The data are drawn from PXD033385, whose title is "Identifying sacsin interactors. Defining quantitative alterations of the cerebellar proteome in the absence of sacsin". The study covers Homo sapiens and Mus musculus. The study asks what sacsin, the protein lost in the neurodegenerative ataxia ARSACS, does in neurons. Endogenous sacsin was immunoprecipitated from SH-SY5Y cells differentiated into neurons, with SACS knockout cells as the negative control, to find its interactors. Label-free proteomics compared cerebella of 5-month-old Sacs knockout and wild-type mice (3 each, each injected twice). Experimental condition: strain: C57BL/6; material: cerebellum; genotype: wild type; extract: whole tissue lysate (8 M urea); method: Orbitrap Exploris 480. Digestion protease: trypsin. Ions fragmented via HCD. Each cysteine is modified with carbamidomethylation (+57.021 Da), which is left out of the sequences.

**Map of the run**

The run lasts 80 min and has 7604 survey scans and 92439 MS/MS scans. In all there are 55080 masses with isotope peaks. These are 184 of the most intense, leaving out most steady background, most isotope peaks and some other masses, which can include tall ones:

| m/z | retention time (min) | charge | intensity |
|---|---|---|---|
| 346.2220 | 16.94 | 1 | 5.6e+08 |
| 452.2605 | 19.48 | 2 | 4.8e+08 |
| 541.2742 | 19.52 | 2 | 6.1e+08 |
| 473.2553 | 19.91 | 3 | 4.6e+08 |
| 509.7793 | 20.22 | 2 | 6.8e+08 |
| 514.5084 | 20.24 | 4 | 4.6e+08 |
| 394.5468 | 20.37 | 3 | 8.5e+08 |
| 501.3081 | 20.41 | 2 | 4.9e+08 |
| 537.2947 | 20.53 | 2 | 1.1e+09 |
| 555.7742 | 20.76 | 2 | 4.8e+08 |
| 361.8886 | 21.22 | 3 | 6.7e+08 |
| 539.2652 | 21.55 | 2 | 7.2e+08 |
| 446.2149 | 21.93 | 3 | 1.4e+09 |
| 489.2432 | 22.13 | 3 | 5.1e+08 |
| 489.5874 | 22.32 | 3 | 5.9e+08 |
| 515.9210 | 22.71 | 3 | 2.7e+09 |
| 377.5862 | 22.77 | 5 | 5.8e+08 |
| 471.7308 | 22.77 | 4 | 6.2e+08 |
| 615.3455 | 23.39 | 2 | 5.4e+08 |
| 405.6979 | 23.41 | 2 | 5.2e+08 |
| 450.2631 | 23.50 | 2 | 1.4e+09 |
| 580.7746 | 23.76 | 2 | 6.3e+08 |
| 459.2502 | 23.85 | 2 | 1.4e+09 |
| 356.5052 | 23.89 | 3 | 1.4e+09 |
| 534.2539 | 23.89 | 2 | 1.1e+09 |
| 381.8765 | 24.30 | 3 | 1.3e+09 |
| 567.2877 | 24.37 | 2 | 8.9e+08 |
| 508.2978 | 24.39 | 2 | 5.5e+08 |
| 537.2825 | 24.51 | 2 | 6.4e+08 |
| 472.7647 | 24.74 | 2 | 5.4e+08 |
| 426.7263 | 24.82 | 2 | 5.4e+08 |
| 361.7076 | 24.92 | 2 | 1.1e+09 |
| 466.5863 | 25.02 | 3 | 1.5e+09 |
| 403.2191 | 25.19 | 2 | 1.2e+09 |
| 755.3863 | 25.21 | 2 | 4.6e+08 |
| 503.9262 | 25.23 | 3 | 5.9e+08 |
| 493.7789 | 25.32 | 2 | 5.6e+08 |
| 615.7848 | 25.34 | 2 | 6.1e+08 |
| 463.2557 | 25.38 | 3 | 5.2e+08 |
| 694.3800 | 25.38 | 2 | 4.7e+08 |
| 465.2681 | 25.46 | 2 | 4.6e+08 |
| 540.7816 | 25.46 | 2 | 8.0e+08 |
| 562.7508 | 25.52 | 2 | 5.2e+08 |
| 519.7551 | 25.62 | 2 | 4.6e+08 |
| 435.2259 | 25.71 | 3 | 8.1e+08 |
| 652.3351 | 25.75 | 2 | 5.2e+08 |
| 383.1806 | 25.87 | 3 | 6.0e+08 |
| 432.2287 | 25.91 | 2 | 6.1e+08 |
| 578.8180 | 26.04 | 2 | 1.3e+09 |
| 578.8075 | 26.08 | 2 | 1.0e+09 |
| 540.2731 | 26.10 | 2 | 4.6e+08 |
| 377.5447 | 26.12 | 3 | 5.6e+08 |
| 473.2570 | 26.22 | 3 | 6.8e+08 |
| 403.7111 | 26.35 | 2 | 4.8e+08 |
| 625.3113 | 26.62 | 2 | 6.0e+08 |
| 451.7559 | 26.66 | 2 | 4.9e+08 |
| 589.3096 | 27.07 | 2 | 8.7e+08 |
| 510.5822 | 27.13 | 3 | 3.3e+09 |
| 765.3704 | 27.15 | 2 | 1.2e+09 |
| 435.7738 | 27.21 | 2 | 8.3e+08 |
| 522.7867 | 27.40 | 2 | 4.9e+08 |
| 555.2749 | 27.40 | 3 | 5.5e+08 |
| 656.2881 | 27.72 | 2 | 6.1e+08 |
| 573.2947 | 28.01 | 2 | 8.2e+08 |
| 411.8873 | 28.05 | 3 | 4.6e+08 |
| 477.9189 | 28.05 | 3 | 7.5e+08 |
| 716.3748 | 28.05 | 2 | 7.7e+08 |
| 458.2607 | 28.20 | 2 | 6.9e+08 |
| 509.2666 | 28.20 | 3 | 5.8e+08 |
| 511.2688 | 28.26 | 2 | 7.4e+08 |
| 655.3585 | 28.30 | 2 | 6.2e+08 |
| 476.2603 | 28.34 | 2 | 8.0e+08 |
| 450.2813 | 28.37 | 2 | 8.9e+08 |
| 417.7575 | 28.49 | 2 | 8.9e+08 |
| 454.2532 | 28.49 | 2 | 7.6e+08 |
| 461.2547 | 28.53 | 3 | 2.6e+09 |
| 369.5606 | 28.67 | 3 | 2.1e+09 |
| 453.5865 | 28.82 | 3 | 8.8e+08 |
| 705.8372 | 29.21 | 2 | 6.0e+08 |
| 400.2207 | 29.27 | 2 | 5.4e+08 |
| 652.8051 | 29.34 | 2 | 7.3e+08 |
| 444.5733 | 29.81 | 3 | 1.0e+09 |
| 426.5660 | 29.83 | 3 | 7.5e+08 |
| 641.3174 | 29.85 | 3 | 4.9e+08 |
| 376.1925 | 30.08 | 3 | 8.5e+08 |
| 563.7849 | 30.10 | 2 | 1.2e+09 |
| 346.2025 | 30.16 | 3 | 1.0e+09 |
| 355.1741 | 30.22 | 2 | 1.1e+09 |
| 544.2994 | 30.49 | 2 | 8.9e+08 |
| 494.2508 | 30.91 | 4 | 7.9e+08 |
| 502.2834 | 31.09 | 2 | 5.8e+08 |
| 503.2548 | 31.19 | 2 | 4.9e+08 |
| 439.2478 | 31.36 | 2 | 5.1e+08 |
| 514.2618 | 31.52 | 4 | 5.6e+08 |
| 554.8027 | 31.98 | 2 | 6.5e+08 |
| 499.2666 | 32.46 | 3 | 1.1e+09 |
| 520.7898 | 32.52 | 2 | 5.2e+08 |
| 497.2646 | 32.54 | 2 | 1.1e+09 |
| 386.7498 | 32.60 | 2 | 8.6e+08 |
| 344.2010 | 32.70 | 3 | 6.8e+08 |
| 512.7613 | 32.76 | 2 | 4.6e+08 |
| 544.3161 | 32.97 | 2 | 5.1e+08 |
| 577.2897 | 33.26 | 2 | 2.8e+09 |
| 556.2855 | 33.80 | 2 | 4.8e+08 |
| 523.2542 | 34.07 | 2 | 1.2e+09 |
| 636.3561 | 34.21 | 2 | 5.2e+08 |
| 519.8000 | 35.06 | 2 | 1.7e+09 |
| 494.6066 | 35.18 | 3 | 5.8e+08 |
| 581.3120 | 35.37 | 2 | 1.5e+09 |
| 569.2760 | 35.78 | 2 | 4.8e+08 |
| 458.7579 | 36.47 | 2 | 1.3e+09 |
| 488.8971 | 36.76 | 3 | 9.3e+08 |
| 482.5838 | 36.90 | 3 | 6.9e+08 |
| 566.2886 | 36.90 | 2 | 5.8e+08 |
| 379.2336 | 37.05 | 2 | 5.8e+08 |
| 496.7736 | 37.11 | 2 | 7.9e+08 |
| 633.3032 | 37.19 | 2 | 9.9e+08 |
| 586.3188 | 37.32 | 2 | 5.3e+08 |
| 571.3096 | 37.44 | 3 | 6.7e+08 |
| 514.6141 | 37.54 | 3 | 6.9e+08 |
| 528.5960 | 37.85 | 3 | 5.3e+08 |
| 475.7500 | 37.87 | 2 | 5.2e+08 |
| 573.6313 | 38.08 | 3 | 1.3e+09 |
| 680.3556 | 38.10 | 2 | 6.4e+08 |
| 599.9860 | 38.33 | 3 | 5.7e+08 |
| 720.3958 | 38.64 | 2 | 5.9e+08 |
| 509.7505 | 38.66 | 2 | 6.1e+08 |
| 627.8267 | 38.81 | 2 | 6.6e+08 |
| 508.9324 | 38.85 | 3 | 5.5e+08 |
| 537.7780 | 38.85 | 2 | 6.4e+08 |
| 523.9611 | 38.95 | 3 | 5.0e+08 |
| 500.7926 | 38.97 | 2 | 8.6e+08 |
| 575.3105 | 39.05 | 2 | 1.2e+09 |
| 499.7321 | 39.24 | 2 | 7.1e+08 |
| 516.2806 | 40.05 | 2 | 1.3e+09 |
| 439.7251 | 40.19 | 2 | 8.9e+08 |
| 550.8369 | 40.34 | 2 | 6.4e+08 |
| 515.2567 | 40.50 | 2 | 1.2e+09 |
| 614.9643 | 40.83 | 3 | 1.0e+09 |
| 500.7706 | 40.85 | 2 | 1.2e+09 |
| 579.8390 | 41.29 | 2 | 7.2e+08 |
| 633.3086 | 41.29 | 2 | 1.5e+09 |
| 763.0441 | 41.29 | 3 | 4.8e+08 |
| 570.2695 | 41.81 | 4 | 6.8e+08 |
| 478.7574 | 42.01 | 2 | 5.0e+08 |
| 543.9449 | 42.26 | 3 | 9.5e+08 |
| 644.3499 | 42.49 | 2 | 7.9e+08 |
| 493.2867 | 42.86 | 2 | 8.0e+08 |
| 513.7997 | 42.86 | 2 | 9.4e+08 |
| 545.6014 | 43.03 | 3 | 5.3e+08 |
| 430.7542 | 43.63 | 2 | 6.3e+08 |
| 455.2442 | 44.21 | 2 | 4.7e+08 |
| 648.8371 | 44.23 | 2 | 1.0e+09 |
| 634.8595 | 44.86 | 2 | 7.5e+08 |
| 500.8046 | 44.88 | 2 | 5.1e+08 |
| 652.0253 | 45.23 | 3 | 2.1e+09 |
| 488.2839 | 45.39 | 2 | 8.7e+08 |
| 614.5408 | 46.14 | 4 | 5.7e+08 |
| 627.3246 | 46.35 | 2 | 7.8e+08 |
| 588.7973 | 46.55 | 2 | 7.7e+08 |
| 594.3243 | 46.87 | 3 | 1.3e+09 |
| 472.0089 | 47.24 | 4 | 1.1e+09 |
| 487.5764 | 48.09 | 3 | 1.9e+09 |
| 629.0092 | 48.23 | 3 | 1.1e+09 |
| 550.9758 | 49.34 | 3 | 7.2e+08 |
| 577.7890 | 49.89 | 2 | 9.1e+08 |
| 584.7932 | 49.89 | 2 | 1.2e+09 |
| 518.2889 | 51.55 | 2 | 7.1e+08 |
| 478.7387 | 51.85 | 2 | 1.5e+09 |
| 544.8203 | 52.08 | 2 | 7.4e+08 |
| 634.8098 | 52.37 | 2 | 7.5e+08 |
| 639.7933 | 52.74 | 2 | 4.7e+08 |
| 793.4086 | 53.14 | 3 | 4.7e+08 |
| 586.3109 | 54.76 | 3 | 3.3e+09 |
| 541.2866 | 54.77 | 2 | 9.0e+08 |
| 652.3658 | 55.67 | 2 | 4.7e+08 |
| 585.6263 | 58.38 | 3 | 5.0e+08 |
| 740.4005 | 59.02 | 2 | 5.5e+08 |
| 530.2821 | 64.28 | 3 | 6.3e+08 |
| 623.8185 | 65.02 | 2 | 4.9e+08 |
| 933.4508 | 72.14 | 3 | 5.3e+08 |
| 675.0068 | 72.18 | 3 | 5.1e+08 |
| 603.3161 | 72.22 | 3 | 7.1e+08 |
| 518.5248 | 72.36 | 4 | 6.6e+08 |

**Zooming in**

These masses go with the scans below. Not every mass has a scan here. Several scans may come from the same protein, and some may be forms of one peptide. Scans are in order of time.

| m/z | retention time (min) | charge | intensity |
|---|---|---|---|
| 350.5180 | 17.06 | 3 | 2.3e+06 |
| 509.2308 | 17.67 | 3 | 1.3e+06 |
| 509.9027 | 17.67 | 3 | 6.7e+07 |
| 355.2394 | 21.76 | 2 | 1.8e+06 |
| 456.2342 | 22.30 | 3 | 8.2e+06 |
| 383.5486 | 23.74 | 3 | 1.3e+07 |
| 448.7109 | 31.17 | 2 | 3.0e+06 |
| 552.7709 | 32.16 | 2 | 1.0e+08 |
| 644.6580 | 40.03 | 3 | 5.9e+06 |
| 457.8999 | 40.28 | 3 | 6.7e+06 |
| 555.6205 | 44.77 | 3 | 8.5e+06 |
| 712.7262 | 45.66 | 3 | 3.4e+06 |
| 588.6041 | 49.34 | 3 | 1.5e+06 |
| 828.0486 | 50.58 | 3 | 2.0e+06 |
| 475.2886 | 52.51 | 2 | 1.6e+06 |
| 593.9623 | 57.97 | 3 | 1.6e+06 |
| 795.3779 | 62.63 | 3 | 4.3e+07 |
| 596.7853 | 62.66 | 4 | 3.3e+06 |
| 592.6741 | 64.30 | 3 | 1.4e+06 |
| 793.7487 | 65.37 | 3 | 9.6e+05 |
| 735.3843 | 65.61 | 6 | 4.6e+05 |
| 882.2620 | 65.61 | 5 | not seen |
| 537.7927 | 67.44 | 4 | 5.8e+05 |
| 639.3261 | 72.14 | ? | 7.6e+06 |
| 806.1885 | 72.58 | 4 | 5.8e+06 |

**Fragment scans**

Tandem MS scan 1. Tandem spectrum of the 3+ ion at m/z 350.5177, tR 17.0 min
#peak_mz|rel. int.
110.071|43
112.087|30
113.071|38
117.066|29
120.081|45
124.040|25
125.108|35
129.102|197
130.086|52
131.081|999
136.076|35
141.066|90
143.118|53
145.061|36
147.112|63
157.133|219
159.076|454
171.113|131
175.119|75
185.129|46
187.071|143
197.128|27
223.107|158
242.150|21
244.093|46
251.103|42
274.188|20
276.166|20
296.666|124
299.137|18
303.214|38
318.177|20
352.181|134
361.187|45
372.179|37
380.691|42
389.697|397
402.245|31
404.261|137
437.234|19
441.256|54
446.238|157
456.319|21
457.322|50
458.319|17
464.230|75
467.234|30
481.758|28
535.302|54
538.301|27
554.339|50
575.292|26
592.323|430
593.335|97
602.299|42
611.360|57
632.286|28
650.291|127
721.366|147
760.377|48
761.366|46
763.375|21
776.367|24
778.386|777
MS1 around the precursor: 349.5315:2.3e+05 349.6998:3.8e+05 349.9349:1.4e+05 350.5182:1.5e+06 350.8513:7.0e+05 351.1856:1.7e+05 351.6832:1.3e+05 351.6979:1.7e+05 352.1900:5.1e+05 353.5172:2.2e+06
Fragment ions:
ion	m/z
a2+	131.081
y7+	778.386
b2+	159.076
y5+	592.323
y7++	389.697
AI-CO internal	157.133
y1-H2O+	129.102
y8++	446.238
y6+	721.366
GE internal	187.071
y3+	404.261
y6-H2O++	352.181
IG internal	171.113
y5++	296.666
b2-H2O+	141.066
y1+	147.112
y4+	535.302
IG-CO internal	143.118
y1-NH3+	130.086
y7-H2O+	760.377
y7-NH3+	761.366
GEG internal	244.093
AI internal	185.129
y6++	361.187
y7-H2O++	380.691
y2+	303.214
immonium R-NH3	112.087
y9++	481.758
y5-NH3+	575.292
AIG internal	242.150
y8-H2O++	437.234
Shortlist:
  SAIGEGMTRK, 0.99

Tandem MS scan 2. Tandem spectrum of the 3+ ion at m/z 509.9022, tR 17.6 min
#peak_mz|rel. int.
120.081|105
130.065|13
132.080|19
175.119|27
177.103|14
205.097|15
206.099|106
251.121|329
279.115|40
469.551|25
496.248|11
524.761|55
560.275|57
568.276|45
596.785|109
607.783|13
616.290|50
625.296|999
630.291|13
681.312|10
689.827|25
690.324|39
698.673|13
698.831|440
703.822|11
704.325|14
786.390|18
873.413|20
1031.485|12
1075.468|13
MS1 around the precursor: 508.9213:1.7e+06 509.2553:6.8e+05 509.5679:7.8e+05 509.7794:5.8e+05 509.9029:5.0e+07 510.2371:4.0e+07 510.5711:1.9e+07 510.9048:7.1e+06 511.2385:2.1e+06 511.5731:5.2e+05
Fragment ions:
ion	m/z
y13++	625.296
y14++	698.831
a2+	251.121
y12++	596.785
immonium F	120.081
y5+	560.275
y10++	524.761
y13-H2O++	616.290
y11++	568.276
b2+	279.115
y14-NH3++	690.324
y1+	175.119
y14-H2O++	689.827
y8-NH3+	873.413
y7-NH3+	786.390
FG internal	205.097
FG-CO internal	177.103
y10-NH3+	1031.485
y9++	496.248
Shortlist:
  MFGGSGTSSRPSSNR, 0.99

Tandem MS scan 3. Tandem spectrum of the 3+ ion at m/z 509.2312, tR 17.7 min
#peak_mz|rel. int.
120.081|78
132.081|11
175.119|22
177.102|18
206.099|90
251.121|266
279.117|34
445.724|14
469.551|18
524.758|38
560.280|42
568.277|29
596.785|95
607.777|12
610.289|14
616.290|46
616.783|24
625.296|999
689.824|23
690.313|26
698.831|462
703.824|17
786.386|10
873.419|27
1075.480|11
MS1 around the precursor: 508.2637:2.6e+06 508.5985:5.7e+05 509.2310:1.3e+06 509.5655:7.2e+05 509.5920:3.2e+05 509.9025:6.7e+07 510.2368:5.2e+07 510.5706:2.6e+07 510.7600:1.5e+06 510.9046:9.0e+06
Fragment ions: none made
Shortlist: unidentified

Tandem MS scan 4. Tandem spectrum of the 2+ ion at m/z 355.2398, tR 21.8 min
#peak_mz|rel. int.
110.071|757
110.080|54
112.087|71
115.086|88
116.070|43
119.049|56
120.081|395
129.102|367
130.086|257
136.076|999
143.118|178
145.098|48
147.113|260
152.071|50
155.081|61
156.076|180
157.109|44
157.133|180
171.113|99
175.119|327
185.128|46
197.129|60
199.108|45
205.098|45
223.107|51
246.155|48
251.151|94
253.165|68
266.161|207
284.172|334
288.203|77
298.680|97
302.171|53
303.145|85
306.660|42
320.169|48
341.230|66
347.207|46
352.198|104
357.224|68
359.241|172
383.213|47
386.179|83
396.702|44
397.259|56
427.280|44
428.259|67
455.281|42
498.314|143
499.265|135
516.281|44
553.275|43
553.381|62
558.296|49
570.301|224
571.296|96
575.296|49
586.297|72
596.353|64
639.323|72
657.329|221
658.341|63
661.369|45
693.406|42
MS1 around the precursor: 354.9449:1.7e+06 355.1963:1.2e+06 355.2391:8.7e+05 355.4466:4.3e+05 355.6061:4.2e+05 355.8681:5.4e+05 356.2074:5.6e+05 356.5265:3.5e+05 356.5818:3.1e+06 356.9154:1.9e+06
Fragment ions: none made
Shortlist: unknown

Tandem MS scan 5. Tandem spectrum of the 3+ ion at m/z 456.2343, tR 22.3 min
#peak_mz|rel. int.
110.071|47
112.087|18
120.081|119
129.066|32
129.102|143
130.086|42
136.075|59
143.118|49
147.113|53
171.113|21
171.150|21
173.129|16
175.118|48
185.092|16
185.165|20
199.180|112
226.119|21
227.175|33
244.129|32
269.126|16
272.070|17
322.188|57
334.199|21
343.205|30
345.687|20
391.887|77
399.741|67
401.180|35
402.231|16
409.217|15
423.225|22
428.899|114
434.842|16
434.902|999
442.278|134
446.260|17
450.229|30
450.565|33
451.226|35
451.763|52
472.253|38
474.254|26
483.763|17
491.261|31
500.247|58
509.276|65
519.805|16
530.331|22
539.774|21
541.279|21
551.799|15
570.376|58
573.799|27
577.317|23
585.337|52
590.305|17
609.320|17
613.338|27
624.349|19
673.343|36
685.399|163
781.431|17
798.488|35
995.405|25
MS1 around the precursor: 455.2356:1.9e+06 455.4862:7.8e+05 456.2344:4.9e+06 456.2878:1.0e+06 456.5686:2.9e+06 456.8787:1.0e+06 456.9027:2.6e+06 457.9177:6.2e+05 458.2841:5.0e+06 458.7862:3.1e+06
Fragment ions:
ion	m/z
precursor-CH4SO+++	434.902
immonium F	120.081
y8-CH4SO++	509.276
b4+	500.247
y2+	322.188
a5+	585.337
y7-CH4SO++	451.763
y1+	175.118
a4+	472.253
b3+	401.180
y3+	451.226
precursor-NH3+++	450.565
precursor-H2O+++	450.229
b5+	613.338
y8++	541.279
y3++	226.119
immonium R-NH3	112.087
y7++	483.763
y4-NH3+	590.305
b2-NH3+	269.126
Shortlist:
  ERDVIM(ox)REFR, 0.90

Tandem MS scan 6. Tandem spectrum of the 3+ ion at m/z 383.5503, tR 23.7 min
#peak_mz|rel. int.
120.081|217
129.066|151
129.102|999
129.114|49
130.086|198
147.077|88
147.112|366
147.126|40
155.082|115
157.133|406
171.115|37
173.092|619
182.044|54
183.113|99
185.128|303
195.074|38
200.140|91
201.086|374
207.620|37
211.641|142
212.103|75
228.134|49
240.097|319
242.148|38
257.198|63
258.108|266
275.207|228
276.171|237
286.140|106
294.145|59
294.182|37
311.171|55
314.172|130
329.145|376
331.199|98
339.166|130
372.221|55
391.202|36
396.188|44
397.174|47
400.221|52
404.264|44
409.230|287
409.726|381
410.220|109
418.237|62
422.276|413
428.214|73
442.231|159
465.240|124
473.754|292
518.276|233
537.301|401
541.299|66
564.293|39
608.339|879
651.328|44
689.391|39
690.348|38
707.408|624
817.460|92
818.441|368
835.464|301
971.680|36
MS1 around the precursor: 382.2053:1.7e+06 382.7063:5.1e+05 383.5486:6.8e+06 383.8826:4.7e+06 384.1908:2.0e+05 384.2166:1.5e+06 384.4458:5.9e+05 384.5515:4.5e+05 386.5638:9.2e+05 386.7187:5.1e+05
Fragment ions:
ion	m/z
y1-H2O+	129.102
y5+	608.339
y6+	707.408
AE-CO internal	173.092
y3+	422.276
a2+	157.133
y4+	537.301
y7-NH3++	409.726
AEQ internal	329.145
AE internal	201.086
y7-NH3+	818.441
y1+	147.112
EQ-H2O internal	240.097
b2+	185.128
y7+	835.464
y8-H2O++	473.754
y7-H2O++	409.230
EQ internal	258.108
FK internal	276.171
y9++	518.276
y2+	275.207
immonium F	120.081
y1-NH3+	130.086
b4+	442.231
y3++	211.641
b3+	314.172
VAD internal	286.140
y7-H2O+	817.460
QV-CO internal	200.140
AEQV internal	428.214
b5+	541.299
y2-H2O+	257.198
y7++	418.237
QV internal	228.134
y3-H2O+	404.264
y6-H2O+	689.391
Shortlist:
  IAEQVADFKK, 0.90

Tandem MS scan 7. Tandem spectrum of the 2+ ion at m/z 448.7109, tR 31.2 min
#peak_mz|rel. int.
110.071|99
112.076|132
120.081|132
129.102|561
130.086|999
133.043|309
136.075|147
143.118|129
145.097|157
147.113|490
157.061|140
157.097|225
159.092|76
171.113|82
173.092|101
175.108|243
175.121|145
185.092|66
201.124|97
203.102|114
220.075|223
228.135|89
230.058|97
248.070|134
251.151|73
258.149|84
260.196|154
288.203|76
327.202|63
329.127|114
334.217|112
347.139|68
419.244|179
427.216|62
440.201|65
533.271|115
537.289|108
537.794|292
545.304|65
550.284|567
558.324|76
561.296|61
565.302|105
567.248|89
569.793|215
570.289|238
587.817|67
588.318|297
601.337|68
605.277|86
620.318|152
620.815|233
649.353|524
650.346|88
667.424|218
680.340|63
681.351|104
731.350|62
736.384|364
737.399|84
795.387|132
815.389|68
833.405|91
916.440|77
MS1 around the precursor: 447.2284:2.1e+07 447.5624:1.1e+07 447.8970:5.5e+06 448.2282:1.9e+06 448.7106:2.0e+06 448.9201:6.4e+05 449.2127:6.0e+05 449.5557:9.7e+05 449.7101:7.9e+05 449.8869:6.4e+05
Fragment ions:
ion	m/z
y4+	550.284
y5+	649.353
y6+	736.384
a1+	133.043
a2+	220.075
y3+	419.244
y1+	175.121
b2+	248.070
b3-H2O+	329.127
b2-H2O+	230.058
y2+	288.203
b3+	347.139
precursor-NH3++	440.201
Shortlist:
  CSVMMIR, 0.99

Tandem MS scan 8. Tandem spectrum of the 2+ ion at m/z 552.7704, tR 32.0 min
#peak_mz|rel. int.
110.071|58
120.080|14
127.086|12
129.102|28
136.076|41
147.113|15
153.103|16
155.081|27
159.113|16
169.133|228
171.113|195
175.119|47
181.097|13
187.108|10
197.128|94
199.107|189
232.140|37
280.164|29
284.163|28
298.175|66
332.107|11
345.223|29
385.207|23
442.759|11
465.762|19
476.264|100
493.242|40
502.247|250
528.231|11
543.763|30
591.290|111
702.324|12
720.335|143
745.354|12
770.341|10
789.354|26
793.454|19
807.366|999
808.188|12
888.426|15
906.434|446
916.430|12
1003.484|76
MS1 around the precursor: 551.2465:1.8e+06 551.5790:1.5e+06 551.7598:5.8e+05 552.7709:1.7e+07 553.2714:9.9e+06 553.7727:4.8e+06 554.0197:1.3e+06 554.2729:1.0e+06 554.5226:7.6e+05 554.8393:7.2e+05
Fragment ions:
ion	m/z
y7+	807.366
y8+	906.434
y9++	502.247
PV-CO internal	169.133
a2+	171.113
b2+	199.107
y6+	720.335
y5+	591.290
y4+	476.264
PV internal	197.128
y9+	1003.484
b3+	298.175
y1+	175.119
y9-H2O++	493.242
y2+	232.140
precursor-H2O++	543.763
b3-H2O+	280.164
y3+	345.223
y7-H2O+	789.354
b4+	385.207
VS-CO internal	159.113
y8-H2O+	888.426
b2-H2O+	181.097
y6-H2O+	702.324
PVSED internal	528.231
SED internal	332.107
VS internal	187.108
Shortlist:
  TPVSEDMLGR, 0.99

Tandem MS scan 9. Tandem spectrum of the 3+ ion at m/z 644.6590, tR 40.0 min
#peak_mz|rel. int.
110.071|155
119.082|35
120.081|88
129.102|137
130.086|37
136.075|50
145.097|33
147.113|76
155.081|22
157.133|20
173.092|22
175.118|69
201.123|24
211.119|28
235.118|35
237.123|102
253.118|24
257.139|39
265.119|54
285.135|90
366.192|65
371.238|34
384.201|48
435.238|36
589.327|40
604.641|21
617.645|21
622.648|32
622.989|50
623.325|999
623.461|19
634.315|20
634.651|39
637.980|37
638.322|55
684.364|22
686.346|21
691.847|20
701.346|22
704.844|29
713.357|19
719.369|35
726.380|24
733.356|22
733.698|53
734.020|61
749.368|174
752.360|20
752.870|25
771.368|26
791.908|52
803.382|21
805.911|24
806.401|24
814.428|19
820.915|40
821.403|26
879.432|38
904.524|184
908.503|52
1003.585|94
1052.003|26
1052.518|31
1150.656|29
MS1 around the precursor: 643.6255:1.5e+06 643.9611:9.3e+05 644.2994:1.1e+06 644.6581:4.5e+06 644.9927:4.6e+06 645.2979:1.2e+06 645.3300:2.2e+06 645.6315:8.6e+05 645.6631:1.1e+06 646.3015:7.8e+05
Fragment ions:
ion	m/z
precursor-CH4SO+++	623.325
b13++	749.368
y1+	175.118
b15++	879.432
y3+	435.238
y3-CH4SO+	371.238
b9-NH3+	1052.518
b2-NH3+	211.119
b14++	805.911
b6+	684.364
y13++	803.382
y6-CH4SO+	686.346
b12++	691.847
Shortlist:
  ARVEVERDNLAEDIM(ox)R, 0.90

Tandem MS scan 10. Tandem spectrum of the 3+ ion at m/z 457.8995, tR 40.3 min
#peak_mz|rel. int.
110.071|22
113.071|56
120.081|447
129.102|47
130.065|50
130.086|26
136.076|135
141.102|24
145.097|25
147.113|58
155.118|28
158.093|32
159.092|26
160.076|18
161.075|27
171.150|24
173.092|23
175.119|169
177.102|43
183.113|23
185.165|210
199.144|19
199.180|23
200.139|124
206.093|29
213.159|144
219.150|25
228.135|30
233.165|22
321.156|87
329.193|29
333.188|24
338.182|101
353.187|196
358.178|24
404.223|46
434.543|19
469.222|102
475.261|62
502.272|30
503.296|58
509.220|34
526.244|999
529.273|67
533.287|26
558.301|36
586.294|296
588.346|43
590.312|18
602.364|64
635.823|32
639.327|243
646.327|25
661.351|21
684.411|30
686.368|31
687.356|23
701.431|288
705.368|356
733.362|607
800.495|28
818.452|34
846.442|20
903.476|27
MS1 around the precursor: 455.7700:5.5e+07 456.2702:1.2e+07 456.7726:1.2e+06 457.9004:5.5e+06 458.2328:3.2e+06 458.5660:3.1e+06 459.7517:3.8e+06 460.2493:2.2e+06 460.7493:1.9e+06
Fragment ions:
ion	m/z
y4+	526.244
b7+	733.362
immonium F	120.081
a7+	705.368
b6+	586.294
y5+	639.327
y1+	175.119
immonium Y	136.076
y3+	469.222
y2+	338.182
y2-NH3+	321.156
b5+	529.273
a6+	558.301
a8+	818.452
y4-NH3+	509.220
y1-NH3+	158.093
y11++	635.823
b3+	329.193
b9+	903.476
a2+	145.097
b7-H2O++	358.178
b2+	173.092
b8+	846.442
Shortlist:
  TARAEGFLGMYR, 0.99
Looks chimeric with: VFTSWTGGGAAASR, charge 3, m/z 456.56; its peaks: y3+ 333.188, y4+ 404.223, y5+ 475.261, y8+ 646.327

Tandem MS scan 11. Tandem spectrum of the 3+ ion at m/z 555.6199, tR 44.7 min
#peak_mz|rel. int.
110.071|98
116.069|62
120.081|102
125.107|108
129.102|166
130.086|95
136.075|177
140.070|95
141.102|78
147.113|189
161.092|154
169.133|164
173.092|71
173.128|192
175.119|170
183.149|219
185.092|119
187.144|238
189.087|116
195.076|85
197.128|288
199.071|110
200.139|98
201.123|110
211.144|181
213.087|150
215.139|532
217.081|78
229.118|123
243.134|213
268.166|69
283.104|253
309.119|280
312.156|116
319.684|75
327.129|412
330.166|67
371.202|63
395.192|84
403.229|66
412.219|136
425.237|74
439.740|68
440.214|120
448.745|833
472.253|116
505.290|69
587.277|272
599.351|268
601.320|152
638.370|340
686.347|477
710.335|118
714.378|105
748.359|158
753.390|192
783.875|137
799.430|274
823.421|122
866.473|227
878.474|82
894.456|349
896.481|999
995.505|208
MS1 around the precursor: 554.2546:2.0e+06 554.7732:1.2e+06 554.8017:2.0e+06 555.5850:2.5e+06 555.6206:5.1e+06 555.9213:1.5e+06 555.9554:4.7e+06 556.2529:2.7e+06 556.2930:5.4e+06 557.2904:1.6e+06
Fragment ions:
ion	m/z
y8+	896.481
y8++	448.745
LE-CO internal	215.139
y6+	686.347
b3+	327.129
b3-H2O+	309.119
y7+	799.430
y5+	587.277
LP-CO internal	183.149
LE internal	243.134
SL-CO internal	173.128
y1+	147.113
LP internal	211.144
y1-H2O+	129.102
b2+	213.087
a4+	412.219
b4+	440.214
a2+	185.092
ES-CO internal	189.087
y4+	472.253
LES-H2O internal	312.156
SL internal	201.123
ES-H2O internal	199.071
immonium H	110.071
y1-NH3+	130.086
b2-H2O+	195.076
y8-H2O+	878.474
ES internal	217.081
PLVD internal	425.237
y9++	505.290
y8-H2O++	439.740
LES internal	330.166
y3+	371.202
Shortlist:
  (pyro)-ETNLESLPLVDTHSK, 0.75
  other, 0.25

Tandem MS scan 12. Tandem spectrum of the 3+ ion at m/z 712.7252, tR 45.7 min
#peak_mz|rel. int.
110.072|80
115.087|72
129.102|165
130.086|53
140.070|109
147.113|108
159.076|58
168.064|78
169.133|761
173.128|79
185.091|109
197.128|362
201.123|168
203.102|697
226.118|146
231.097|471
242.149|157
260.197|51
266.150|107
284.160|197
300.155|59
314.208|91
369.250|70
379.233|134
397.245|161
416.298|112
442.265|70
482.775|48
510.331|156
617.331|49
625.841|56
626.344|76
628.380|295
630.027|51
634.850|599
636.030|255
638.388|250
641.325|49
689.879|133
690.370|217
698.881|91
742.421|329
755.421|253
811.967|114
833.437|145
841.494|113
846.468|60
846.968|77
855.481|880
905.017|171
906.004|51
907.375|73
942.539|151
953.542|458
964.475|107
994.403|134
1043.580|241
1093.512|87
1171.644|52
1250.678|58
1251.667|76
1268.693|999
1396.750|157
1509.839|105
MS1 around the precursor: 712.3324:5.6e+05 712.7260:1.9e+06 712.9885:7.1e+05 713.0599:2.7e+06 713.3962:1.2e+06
Fragment ions:
ion	m/z
y11+	1268.693
y15++	855.481
PV-CO internal	169.133
a2+	203.102
y11++	634.850
b2+	231.097
y17++	953.542
PV internal	197.128
y6+	742.421
y5+	628.380
y17+++	636.030
y13++	755.421
PVSILQ internal	638.388
y9+	1043.580
y12-NH3++	690.370
PVS internal	284.160
y16++	905.017
SI internal	201.123
y1-H2O+	129.102
PVSI internal	397.245
LQ internal	242.149
y12+	1396.750
PVSIL internal	510.331
y8+	942.539
QP internal	226.118
y12-H2O++	689.879
y14++	811.967
y7+	841.494
y3+	416.298
y1+	147.113
PVS-H2O internal	266.150
y13+	1509.839
SIL internal	314.208
y12++	698.881
SI-CO internal	173.128
y15-NH3++	846.968
y11-NH3++	626.344
y11-NH3+	1251.667
SILQ internal	442.265
y15-H2O++	846.468
a3+	300.155
y11-H2O+	1250.678
y11-H2O++	625.841
y1-NH3+	130.086
y10+	1171.644
y2+	260.197
PQTTVN internal	641.325
Shortlist:
  TEPVSILQPQTTVNPDRIK, 0.99

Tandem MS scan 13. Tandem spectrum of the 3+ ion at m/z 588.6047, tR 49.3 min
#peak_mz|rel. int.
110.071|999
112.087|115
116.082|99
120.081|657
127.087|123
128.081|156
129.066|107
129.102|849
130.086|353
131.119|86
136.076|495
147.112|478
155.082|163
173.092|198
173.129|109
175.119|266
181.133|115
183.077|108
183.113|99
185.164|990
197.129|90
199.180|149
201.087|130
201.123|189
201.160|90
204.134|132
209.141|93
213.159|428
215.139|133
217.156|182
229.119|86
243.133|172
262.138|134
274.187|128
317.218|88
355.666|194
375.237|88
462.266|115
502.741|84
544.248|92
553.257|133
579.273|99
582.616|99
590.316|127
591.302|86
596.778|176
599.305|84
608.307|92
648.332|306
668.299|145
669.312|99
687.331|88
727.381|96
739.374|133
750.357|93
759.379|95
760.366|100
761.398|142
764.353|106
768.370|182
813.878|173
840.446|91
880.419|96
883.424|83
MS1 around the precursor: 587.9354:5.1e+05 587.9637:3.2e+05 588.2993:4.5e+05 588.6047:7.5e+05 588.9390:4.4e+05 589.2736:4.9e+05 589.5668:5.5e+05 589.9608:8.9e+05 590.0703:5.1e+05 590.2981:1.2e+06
Fragment ions:
ion	m/z
immonium H	110.071
y1-H2O+	129.102
immonium F	120.081
immonium Y	136.076
y1+	147.112
y1-NH3+	130.086
b6++	355.666
b10++	596.778
y13++	813.878
y2+	262.138
b9++	553.257
immonium R-NH3	112.087
y12++	764.353
y6+	760.366
a2+	209.141
b9-H2O++	544.248
b8++	502.741
Shortlist:
  HVDRSDFFTSFYDK, 0.99

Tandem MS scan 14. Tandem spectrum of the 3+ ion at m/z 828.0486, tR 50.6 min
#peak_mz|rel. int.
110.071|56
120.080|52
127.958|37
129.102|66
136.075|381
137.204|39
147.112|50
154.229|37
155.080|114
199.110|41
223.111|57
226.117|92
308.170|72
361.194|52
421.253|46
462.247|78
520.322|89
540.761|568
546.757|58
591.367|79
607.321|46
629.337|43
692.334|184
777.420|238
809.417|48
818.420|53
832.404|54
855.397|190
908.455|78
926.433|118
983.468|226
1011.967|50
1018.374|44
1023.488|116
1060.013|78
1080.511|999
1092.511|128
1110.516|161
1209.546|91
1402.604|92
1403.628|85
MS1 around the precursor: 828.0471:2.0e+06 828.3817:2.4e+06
Fragment ions:
ion	m/z
y10+	1080.511
y10++	540.761
immonium Y	136.075
b8+	777.420
y9+	983.468
y7+	855.397
y6+	692.334
b11+	1110.516
b11-H2O+	1092.511
y8+	926.433
b10+	1023.488
PG internal	155.080
PGA internal	226.117
b13+	1402.604
y11+	1209.546
b5+	520.322
b6+	591.367
b9+	908.455
y4+	462.247
b3+	308.170
b11-H2O++	546.757
y4-NH3++	223.111
immonium H	110.071
b4+	421.253
Shortlist:
  VAHIVAGEMDSYEPGAYTEGVMR, 0.99

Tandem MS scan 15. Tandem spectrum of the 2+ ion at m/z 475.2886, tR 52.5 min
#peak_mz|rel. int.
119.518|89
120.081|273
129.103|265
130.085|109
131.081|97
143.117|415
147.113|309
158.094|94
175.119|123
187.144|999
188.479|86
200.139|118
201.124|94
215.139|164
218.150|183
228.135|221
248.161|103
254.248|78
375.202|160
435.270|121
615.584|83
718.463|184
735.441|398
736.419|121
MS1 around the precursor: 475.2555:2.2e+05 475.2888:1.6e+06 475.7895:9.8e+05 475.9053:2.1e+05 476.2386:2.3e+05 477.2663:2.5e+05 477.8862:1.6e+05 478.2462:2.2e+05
Fragment ions: none made
Shortlist: none found

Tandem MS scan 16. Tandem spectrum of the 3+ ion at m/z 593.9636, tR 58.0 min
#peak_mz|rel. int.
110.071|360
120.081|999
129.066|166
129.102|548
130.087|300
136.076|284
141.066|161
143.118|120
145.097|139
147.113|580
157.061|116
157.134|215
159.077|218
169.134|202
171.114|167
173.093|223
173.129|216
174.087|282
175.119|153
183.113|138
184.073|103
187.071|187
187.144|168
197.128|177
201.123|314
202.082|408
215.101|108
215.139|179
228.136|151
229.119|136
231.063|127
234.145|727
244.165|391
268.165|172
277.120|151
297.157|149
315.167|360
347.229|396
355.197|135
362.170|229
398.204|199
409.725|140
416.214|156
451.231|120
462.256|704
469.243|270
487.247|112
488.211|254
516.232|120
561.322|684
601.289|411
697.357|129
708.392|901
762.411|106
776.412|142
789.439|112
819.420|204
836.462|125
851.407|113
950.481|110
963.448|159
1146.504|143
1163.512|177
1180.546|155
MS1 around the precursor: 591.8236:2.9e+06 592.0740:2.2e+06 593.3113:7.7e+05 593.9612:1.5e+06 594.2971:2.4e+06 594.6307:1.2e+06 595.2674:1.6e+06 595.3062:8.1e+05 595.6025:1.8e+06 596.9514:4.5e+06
Fragment ions:
ion	m/z
immonium F	120.081
y6+	708.392
y2+	234.145
y4+	462.256
y5+	561.322
y1+	147.113
y1-H2O+	129.102
b2+	202.082
y3+	347.229
b3+	315.167
SL internal	201.123
y1-NH3+	130.087
a2+	174.087
b5-H2O+	469.243
FVD internal	362.170
TA internal	173.093
SL-CO internal	173.129
y7-NH3+	819.420
b4-H2O+	398.204
LT internal	215.139
y10-NH3+	1163.512
LT-H2O internal	197.128
LT-CO internal	187.144
b4+	416.214
y10+	1180.546
b3-H2O+	297.157
y7-H2O++	409.725
TA-CO internal	145.097
SL-H2O internal	183.113
LD internal	229.119
b7-H2O+	697.357
DD internal	231.063
b5+	487.247
VD internal	215.101
b2-H2O+	184.073
Shortlist:
  NSLTALDDNQFVDISK, 0.99

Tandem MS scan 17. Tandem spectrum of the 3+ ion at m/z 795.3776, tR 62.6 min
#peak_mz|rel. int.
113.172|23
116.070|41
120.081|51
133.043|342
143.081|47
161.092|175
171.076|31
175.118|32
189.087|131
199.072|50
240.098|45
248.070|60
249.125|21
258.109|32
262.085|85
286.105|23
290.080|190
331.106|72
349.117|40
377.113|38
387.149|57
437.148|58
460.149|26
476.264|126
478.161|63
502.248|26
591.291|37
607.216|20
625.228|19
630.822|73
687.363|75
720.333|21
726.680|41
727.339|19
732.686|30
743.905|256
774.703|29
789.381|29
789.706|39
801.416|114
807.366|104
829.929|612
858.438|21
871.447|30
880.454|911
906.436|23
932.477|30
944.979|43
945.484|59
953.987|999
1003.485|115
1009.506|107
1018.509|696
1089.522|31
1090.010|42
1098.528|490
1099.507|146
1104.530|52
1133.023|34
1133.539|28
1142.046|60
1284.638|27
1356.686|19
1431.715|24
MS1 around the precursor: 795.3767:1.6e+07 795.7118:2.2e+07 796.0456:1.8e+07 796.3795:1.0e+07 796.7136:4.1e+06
Relative to scan 8, the neutral mass is about 1279.58 Da heavier. Recurring here: that scan's y1+, y4+, y5+, y6+, y7+, y8+, y9+ and y9++.
Fragment ions:
ion	m/z
y17++	953.987
y16++	880.454
y18++	1018.509
y15++	829.929
y19++	1098.528
immonium C(cam)	133.043
y13++	743.905
CE internal	290.080
a2+	161.092
b2+	189.087
y4+	476.264
y9+	1003.485
y14++	801.416
y18-H2O++	1009.506
y7+	807.366
CE-CO internal	262.085
y12++	687.363
y11++	630.822
b3-H2O+	331.106
b4+	478.161
y20++	1142.046
SC internal	248.070
y17-H2O++ iso1	945.484
CEF internal	437.148
y10+	1104.530
immonium F	120.081
y17-H2O++	944.979
y19-NH3++	1090.010
b3+	349.117
precursor-NH3+++	789.706
SCE internal	377.113
y5+	591.291
y1+	175.118
b2-H2O+	171.076
y19-H2O++	1089.522
y16-H2O++	871.447
y19+++	732.686
b14++	789.381
b4-H2O+	460.149
y9++	502.248
y8+	906.436
FT internal	249.125
y6+	720.333
b5-H2O+	607.216
b5+	625.228
y12-NH3+	1356.686
Shortlist:
  TSCEFTGDILRTPVSEDMLGR, 0.99

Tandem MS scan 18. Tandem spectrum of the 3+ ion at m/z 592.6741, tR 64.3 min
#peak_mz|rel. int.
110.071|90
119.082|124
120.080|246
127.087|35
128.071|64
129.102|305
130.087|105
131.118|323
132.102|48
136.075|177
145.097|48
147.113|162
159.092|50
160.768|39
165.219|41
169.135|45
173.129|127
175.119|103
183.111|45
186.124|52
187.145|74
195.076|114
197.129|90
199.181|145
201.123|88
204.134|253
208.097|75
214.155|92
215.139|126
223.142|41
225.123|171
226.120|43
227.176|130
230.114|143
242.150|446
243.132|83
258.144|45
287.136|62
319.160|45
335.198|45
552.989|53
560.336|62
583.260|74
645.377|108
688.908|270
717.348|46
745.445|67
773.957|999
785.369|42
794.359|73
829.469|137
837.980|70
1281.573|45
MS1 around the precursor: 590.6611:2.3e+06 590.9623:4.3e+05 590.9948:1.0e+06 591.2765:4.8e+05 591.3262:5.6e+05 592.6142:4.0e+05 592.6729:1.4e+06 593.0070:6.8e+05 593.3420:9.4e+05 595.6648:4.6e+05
Fragment ions:
ion	m/z
y15++	773.957
LGA internal	242.150
y13++	688.908
immonium Y	136.075
b2+	230.114
y16-NH3++	829.469
y1+	175.119
y16++	837.980
y14++	745.445
y10++	560.336
b3+	287.136
GLS internal	258.144
Shortlist:
  TQGLSGLYRGLGATLLR, 0.90

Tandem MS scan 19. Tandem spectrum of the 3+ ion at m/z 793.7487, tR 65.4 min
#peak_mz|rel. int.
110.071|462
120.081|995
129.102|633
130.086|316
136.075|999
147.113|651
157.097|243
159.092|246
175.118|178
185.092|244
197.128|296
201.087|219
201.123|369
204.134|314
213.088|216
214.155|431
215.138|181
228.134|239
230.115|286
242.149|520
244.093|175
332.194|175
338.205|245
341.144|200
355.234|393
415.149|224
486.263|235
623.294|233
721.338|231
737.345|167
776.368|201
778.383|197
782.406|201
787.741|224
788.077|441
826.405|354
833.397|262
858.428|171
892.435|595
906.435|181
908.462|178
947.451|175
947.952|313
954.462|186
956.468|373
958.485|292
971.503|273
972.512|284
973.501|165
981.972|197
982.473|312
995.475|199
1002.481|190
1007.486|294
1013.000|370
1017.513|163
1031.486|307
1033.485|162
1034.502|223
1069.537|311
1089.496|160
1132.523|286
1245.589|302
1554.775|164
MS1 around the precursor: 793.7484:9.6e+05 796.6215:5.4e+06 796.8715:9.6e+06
Fragment ions:
ion	m/z
y1+	147.113
y1-H2O+	129.102
y15++	892.435
b2+	242.149
immonium H	110.071
precursor-NH3+++	788.077
a2+	214.155
b3+	355.234
y16++	956.468
y17++	1013.000
y7+	826.405
y1-NH3+	130.086
y2+	204.134
y16-NH3++	947.952
y18++	1069.537
y14-NH3++	833.397
b3-NH3+	338.205
y12++	721.338
precursor-H2O+++	787.741
y8+	954.462
y16-H2O++	947.451
y3+	332.194
y13+	1554.775
Shortlist:
  QLLLQTQLMDQLQHEEVQGK, 0.99

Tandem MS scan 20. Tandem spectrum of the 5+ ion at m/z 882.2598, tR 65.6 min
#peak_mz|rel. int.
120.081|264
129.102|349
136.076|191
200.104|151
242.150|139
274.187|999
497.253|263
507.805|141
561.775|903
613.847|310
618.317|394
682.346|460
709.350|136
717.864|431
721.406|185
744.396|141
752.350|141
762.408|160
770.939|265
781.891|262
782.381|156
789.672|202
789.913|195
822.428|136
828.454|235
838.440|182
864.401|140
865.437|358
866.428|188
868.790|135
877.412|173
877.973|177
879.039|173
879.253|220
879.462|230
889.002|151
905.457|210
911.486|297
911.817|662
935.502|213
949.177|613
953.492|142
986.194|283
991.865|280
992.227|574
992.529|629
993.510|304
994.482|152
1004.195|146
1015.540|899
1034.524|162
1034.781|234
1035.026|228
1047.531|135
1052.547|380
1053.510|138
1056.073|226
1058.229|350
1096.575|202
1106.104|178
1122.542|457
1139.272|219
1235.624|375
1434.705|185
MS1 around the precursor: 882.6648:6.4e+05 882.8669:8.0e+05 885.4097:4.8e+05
Fragment ions:
ion	m/z
y2+	274.187
b9++	561.775
y27+++	1015.540
y24+++ iso1	911.817
y25+++	949.177
b11++	682.346
b9+	1122.542
b12++	717.864
b10++	618.317
b10+	1235.624
b7+	865.437
y28+++	1058.229
y11++	613.847
b8+	993.510
y24+++	911.486
y26+++	991.865
y14++	770.939
b8++	497.253
b13++	781.891
y15++	828.454
y19++	1056.073
y17++	935.502
y13++	721.406
b12+	1434.705
b14++	838.440
QA internal	200.104
y9++	507.805
b6+	752.350
IQ internal	242.150
b12-NH3++	709.350
y23+++	868.790
Shortlist:
  KLHDEEIQELQAQIQEQHVQIDVDVSKPDLTAALRDVR, 0.90

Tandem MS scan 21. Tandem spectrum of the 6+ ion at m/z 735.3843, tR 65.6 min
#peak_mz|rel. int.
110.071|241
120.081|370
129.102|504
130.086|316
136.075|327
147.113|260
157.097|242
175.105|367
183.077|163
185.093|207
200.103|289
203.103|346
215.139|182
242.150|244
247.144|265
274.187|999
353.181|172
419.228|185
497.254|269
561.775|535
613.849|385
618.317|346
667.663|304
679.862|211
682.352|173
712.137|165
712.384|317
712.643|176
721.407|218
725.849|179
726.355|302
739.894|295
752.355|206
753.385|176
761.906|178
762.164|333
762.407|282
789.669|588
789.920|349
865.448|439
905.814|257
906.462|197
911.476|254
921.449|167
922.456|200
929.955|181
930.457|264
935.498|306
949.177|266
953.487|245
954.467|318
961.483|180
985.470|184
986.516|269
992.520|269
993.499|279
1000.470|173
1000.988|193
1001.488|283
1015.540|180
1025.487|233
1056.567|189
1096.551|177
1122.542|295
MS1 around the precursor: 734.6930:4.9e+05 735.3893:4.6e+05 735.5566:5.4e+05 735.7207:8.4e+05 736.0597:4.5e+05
The same neutral mass as scan 20, in a different charge state and at about the same time. Recurring here: scan 20's b11++, y2+, y11++, y13++, y17++, y24+++, y25+++ and y27+++.
Fragment ions:
ion	m/z
y2+	274.187
b9++	561.775
b7+	865.448
y11++	613.849
b10++	618.317
y17++	935.498
b9+	1122.542
b8+	993.499
b8++	497.254
y25+++	949.177
y24+++	911.476
immonium H	110.071
y13++	721.407
b6+	752.355
y27+++	1015.540
b11++	682.352
Shortlist:
  KLHDEEIQELQAQIQEQHVQIDVDVSKPDLTAALRDVR, 0.90

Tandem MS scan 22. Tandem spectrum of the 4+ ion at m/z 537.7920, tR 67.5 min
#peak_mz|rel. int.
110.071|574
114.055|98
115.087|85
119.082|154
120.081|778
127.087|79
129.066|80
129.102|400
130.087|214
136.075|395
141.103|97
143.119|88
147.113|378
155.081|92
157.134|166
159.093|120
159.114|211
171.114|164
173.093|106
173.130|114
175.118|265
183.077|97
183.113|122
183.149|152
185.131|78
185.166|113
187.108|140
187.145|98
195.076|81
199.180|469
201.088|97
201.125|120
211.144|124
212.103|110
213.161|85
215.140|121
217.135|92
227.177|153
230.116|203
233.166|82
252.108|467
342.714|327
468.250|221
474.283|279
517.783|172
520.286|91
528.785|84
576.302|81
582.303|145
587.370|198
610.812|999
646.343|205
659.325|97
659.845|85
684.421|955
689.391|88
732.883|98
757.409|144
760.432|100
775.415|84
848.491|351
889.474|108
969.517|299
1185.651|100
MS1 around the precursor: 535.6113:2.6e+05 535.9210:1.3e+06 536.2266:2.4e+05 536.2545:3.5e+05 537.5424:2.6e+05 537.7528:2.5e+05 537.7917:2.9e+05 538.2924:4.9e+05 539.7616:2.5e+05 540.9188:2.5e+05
Fragment ions:
ion	m/z
b11++	610.812
y5+	684.421
immonium F	120.081
immonium H	110.071
b2+	252.108
y5++	342.714
y3+	474.283
y1+	175.118
b8++	468.250
y4+	587.370
b9++	517.783
PL-CO internal	183.149
b10++	582.303
PL internal	211.144
immonium W	159.093
NP internal	212.103
b13++	732.883
b12++	659.325
GP internal	155.081
GP-CO internal	127.087
Shortlist:
  HNPSRPVFVEGPFPLWLR, 0.99

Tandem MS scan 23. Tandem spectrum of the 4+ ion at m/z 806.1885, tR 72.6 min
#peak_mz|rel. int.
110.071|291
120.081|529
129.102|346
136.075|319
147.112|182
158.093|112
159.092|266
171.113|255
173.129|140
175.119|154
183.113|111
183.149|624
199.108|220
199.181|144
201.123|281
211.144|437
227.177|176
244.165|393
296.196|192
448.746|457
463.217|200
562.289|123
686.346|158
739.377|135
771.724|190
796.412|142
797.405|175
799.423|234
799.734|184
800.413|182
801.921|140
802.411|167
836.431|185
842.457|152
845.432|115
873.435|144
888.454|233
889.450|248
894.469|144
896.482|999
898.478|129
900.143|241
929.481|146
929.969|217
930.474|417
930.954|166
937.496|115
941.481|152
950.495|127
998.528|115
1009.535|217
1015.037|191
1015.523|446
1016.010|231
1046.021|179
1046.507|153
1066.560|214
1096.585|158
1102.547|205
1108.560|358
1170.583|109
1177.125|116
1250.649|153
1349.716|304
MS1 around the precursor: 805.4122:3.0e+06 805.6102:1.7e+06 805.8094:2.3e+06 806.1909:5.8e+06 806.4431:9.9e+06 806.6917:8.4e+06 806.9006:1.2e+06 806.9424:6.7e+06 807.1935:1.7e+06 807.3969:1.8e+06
Fragment ions:
ion	m/z
y8+	896.482
immonium F	120.081
y8++	448.746
y1-H2O+	129.102
y24++	1349.716
immonium H	110.071
b2+	201.123
y24+++	900.143
y7+	799.423
b3-H2O+	296.196
y1+	147.112
y6+	686.346
y10+	1096.585
y22++	1250.649
a2+	173.129
precursor-NH3++++	801.921
y21++	1177.125
b2-H2O+	183.113
Shortlist:
  ISLPLPTFSSLNLRETNLESLPLVDTHSK, 0.90

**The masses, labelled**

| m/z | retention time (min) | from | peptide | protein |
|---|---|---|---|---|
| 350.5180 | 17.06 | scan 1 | SAIGEGMTRK | Atp6v1b2 (or a close relative) |
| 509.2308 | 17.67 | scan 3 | not assigned | - |
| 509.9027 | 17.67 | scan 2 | MFGGSGTSSRPSSNR | Vim |
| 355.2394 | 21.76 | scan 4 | not assigned | - |
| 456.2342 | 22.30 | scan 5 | ERDVIM(ox)REFR | Eif4a1 (or a close relative) |
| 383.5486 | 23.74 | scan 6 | IAEQVADFKK | Ctnna3 |
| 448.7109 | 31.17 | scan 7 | CSVMMIR | Ctnna3 |
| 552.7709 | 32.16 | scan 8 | TPVSEDMLGR | Atp6v1b2 (or a close relative) |
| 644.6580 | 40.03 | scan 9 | ARVEVERDNLAEDIM(ox)R | Vim |
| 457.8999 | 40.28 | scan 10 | TARAEGFLGMYR | Slc25a18 |
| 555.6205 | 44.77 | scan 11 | (pyro)-ETNLESLPLVDTHSK (uncertain) | Vim, if the peptide is right |
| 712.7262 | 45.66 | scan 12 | TEPVSILQPQTTVNPDRIK | Nova1 |
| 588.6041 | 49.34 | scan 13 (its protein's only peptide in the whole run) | HVDRSDFFTSFYDK | Papola (rests on one peptide) |
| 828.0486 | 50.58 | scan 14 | VAHIVAGEMDSYEPGAYTEGVMR | Ctnna3 |
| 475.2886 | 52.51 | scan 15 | not assigned | - |
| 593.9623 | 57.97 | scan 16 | NSLTALDDNQFVDISK | Ctnna3 |
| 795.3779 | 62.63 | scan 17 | TSCEFTGDILRTPVSEDMLGR | Atp6v1b2 |
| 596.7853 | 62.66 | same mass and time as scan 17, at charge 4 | TSCEFTGDILRTPVSEDMLGR | Atp6v1b2 |
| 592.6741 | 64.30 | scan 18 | TQGLSGLYRGLGATLLR | Slc25a18 |
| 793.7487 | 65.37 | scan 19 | QLLLQTQLMDQLQHEEVQGK | Golga2 |
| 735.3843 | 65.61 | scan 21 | KLHDEEIQELQAQIQEQHVQIDVDVSKPDLTAALRDVR | Vim |
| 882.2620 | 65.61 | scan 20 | KLHDEEIQELQAQIQEQHVQIDVDVSKPDLTAALRDVR | Vim |
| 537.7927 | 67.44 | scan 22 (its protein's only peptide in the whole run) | HNPSRPVFVEGPFPLWLR | Ecsit (rests on one peptide) |
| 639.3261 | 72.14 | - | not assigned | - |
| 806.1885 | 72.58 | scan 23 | ISLPLPTFSSLNLRETNLESLPLVDTHSK | Vim |

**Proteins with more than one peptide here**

- Scans 1, 8 and 17: 3 peptides of V-type proton ATPase subunit B, brain isoform (Atp6v1b2, P62814). These scans cover residues 110-130 and 404-413 of its 511 residues. 2 of the peptides could also come from a close relative.
- Scans 2, 9, 20, 21 and 23: 4 peptides of Vimentin (Vim, P20152). These scans cover residues 14-28, 169-184, 236-273 and 411-439 of its 466 residues. Scan 11 may belong here too.
- Scans 6, 7, 14 and 16: 4 peptides of Catenin alpha-3 (Ctnna3, Q65CL1). These scans cover residues 547-569, 596-611, 622-628 and 673-682 of its 895 residues.
- Scans 10 and 18: 2 peptides of Mitochondrial glutamate carrier 2 (Slc25a18, Q9DB41). These scans cover residues 60-71 and 181-197 of its 320 residues.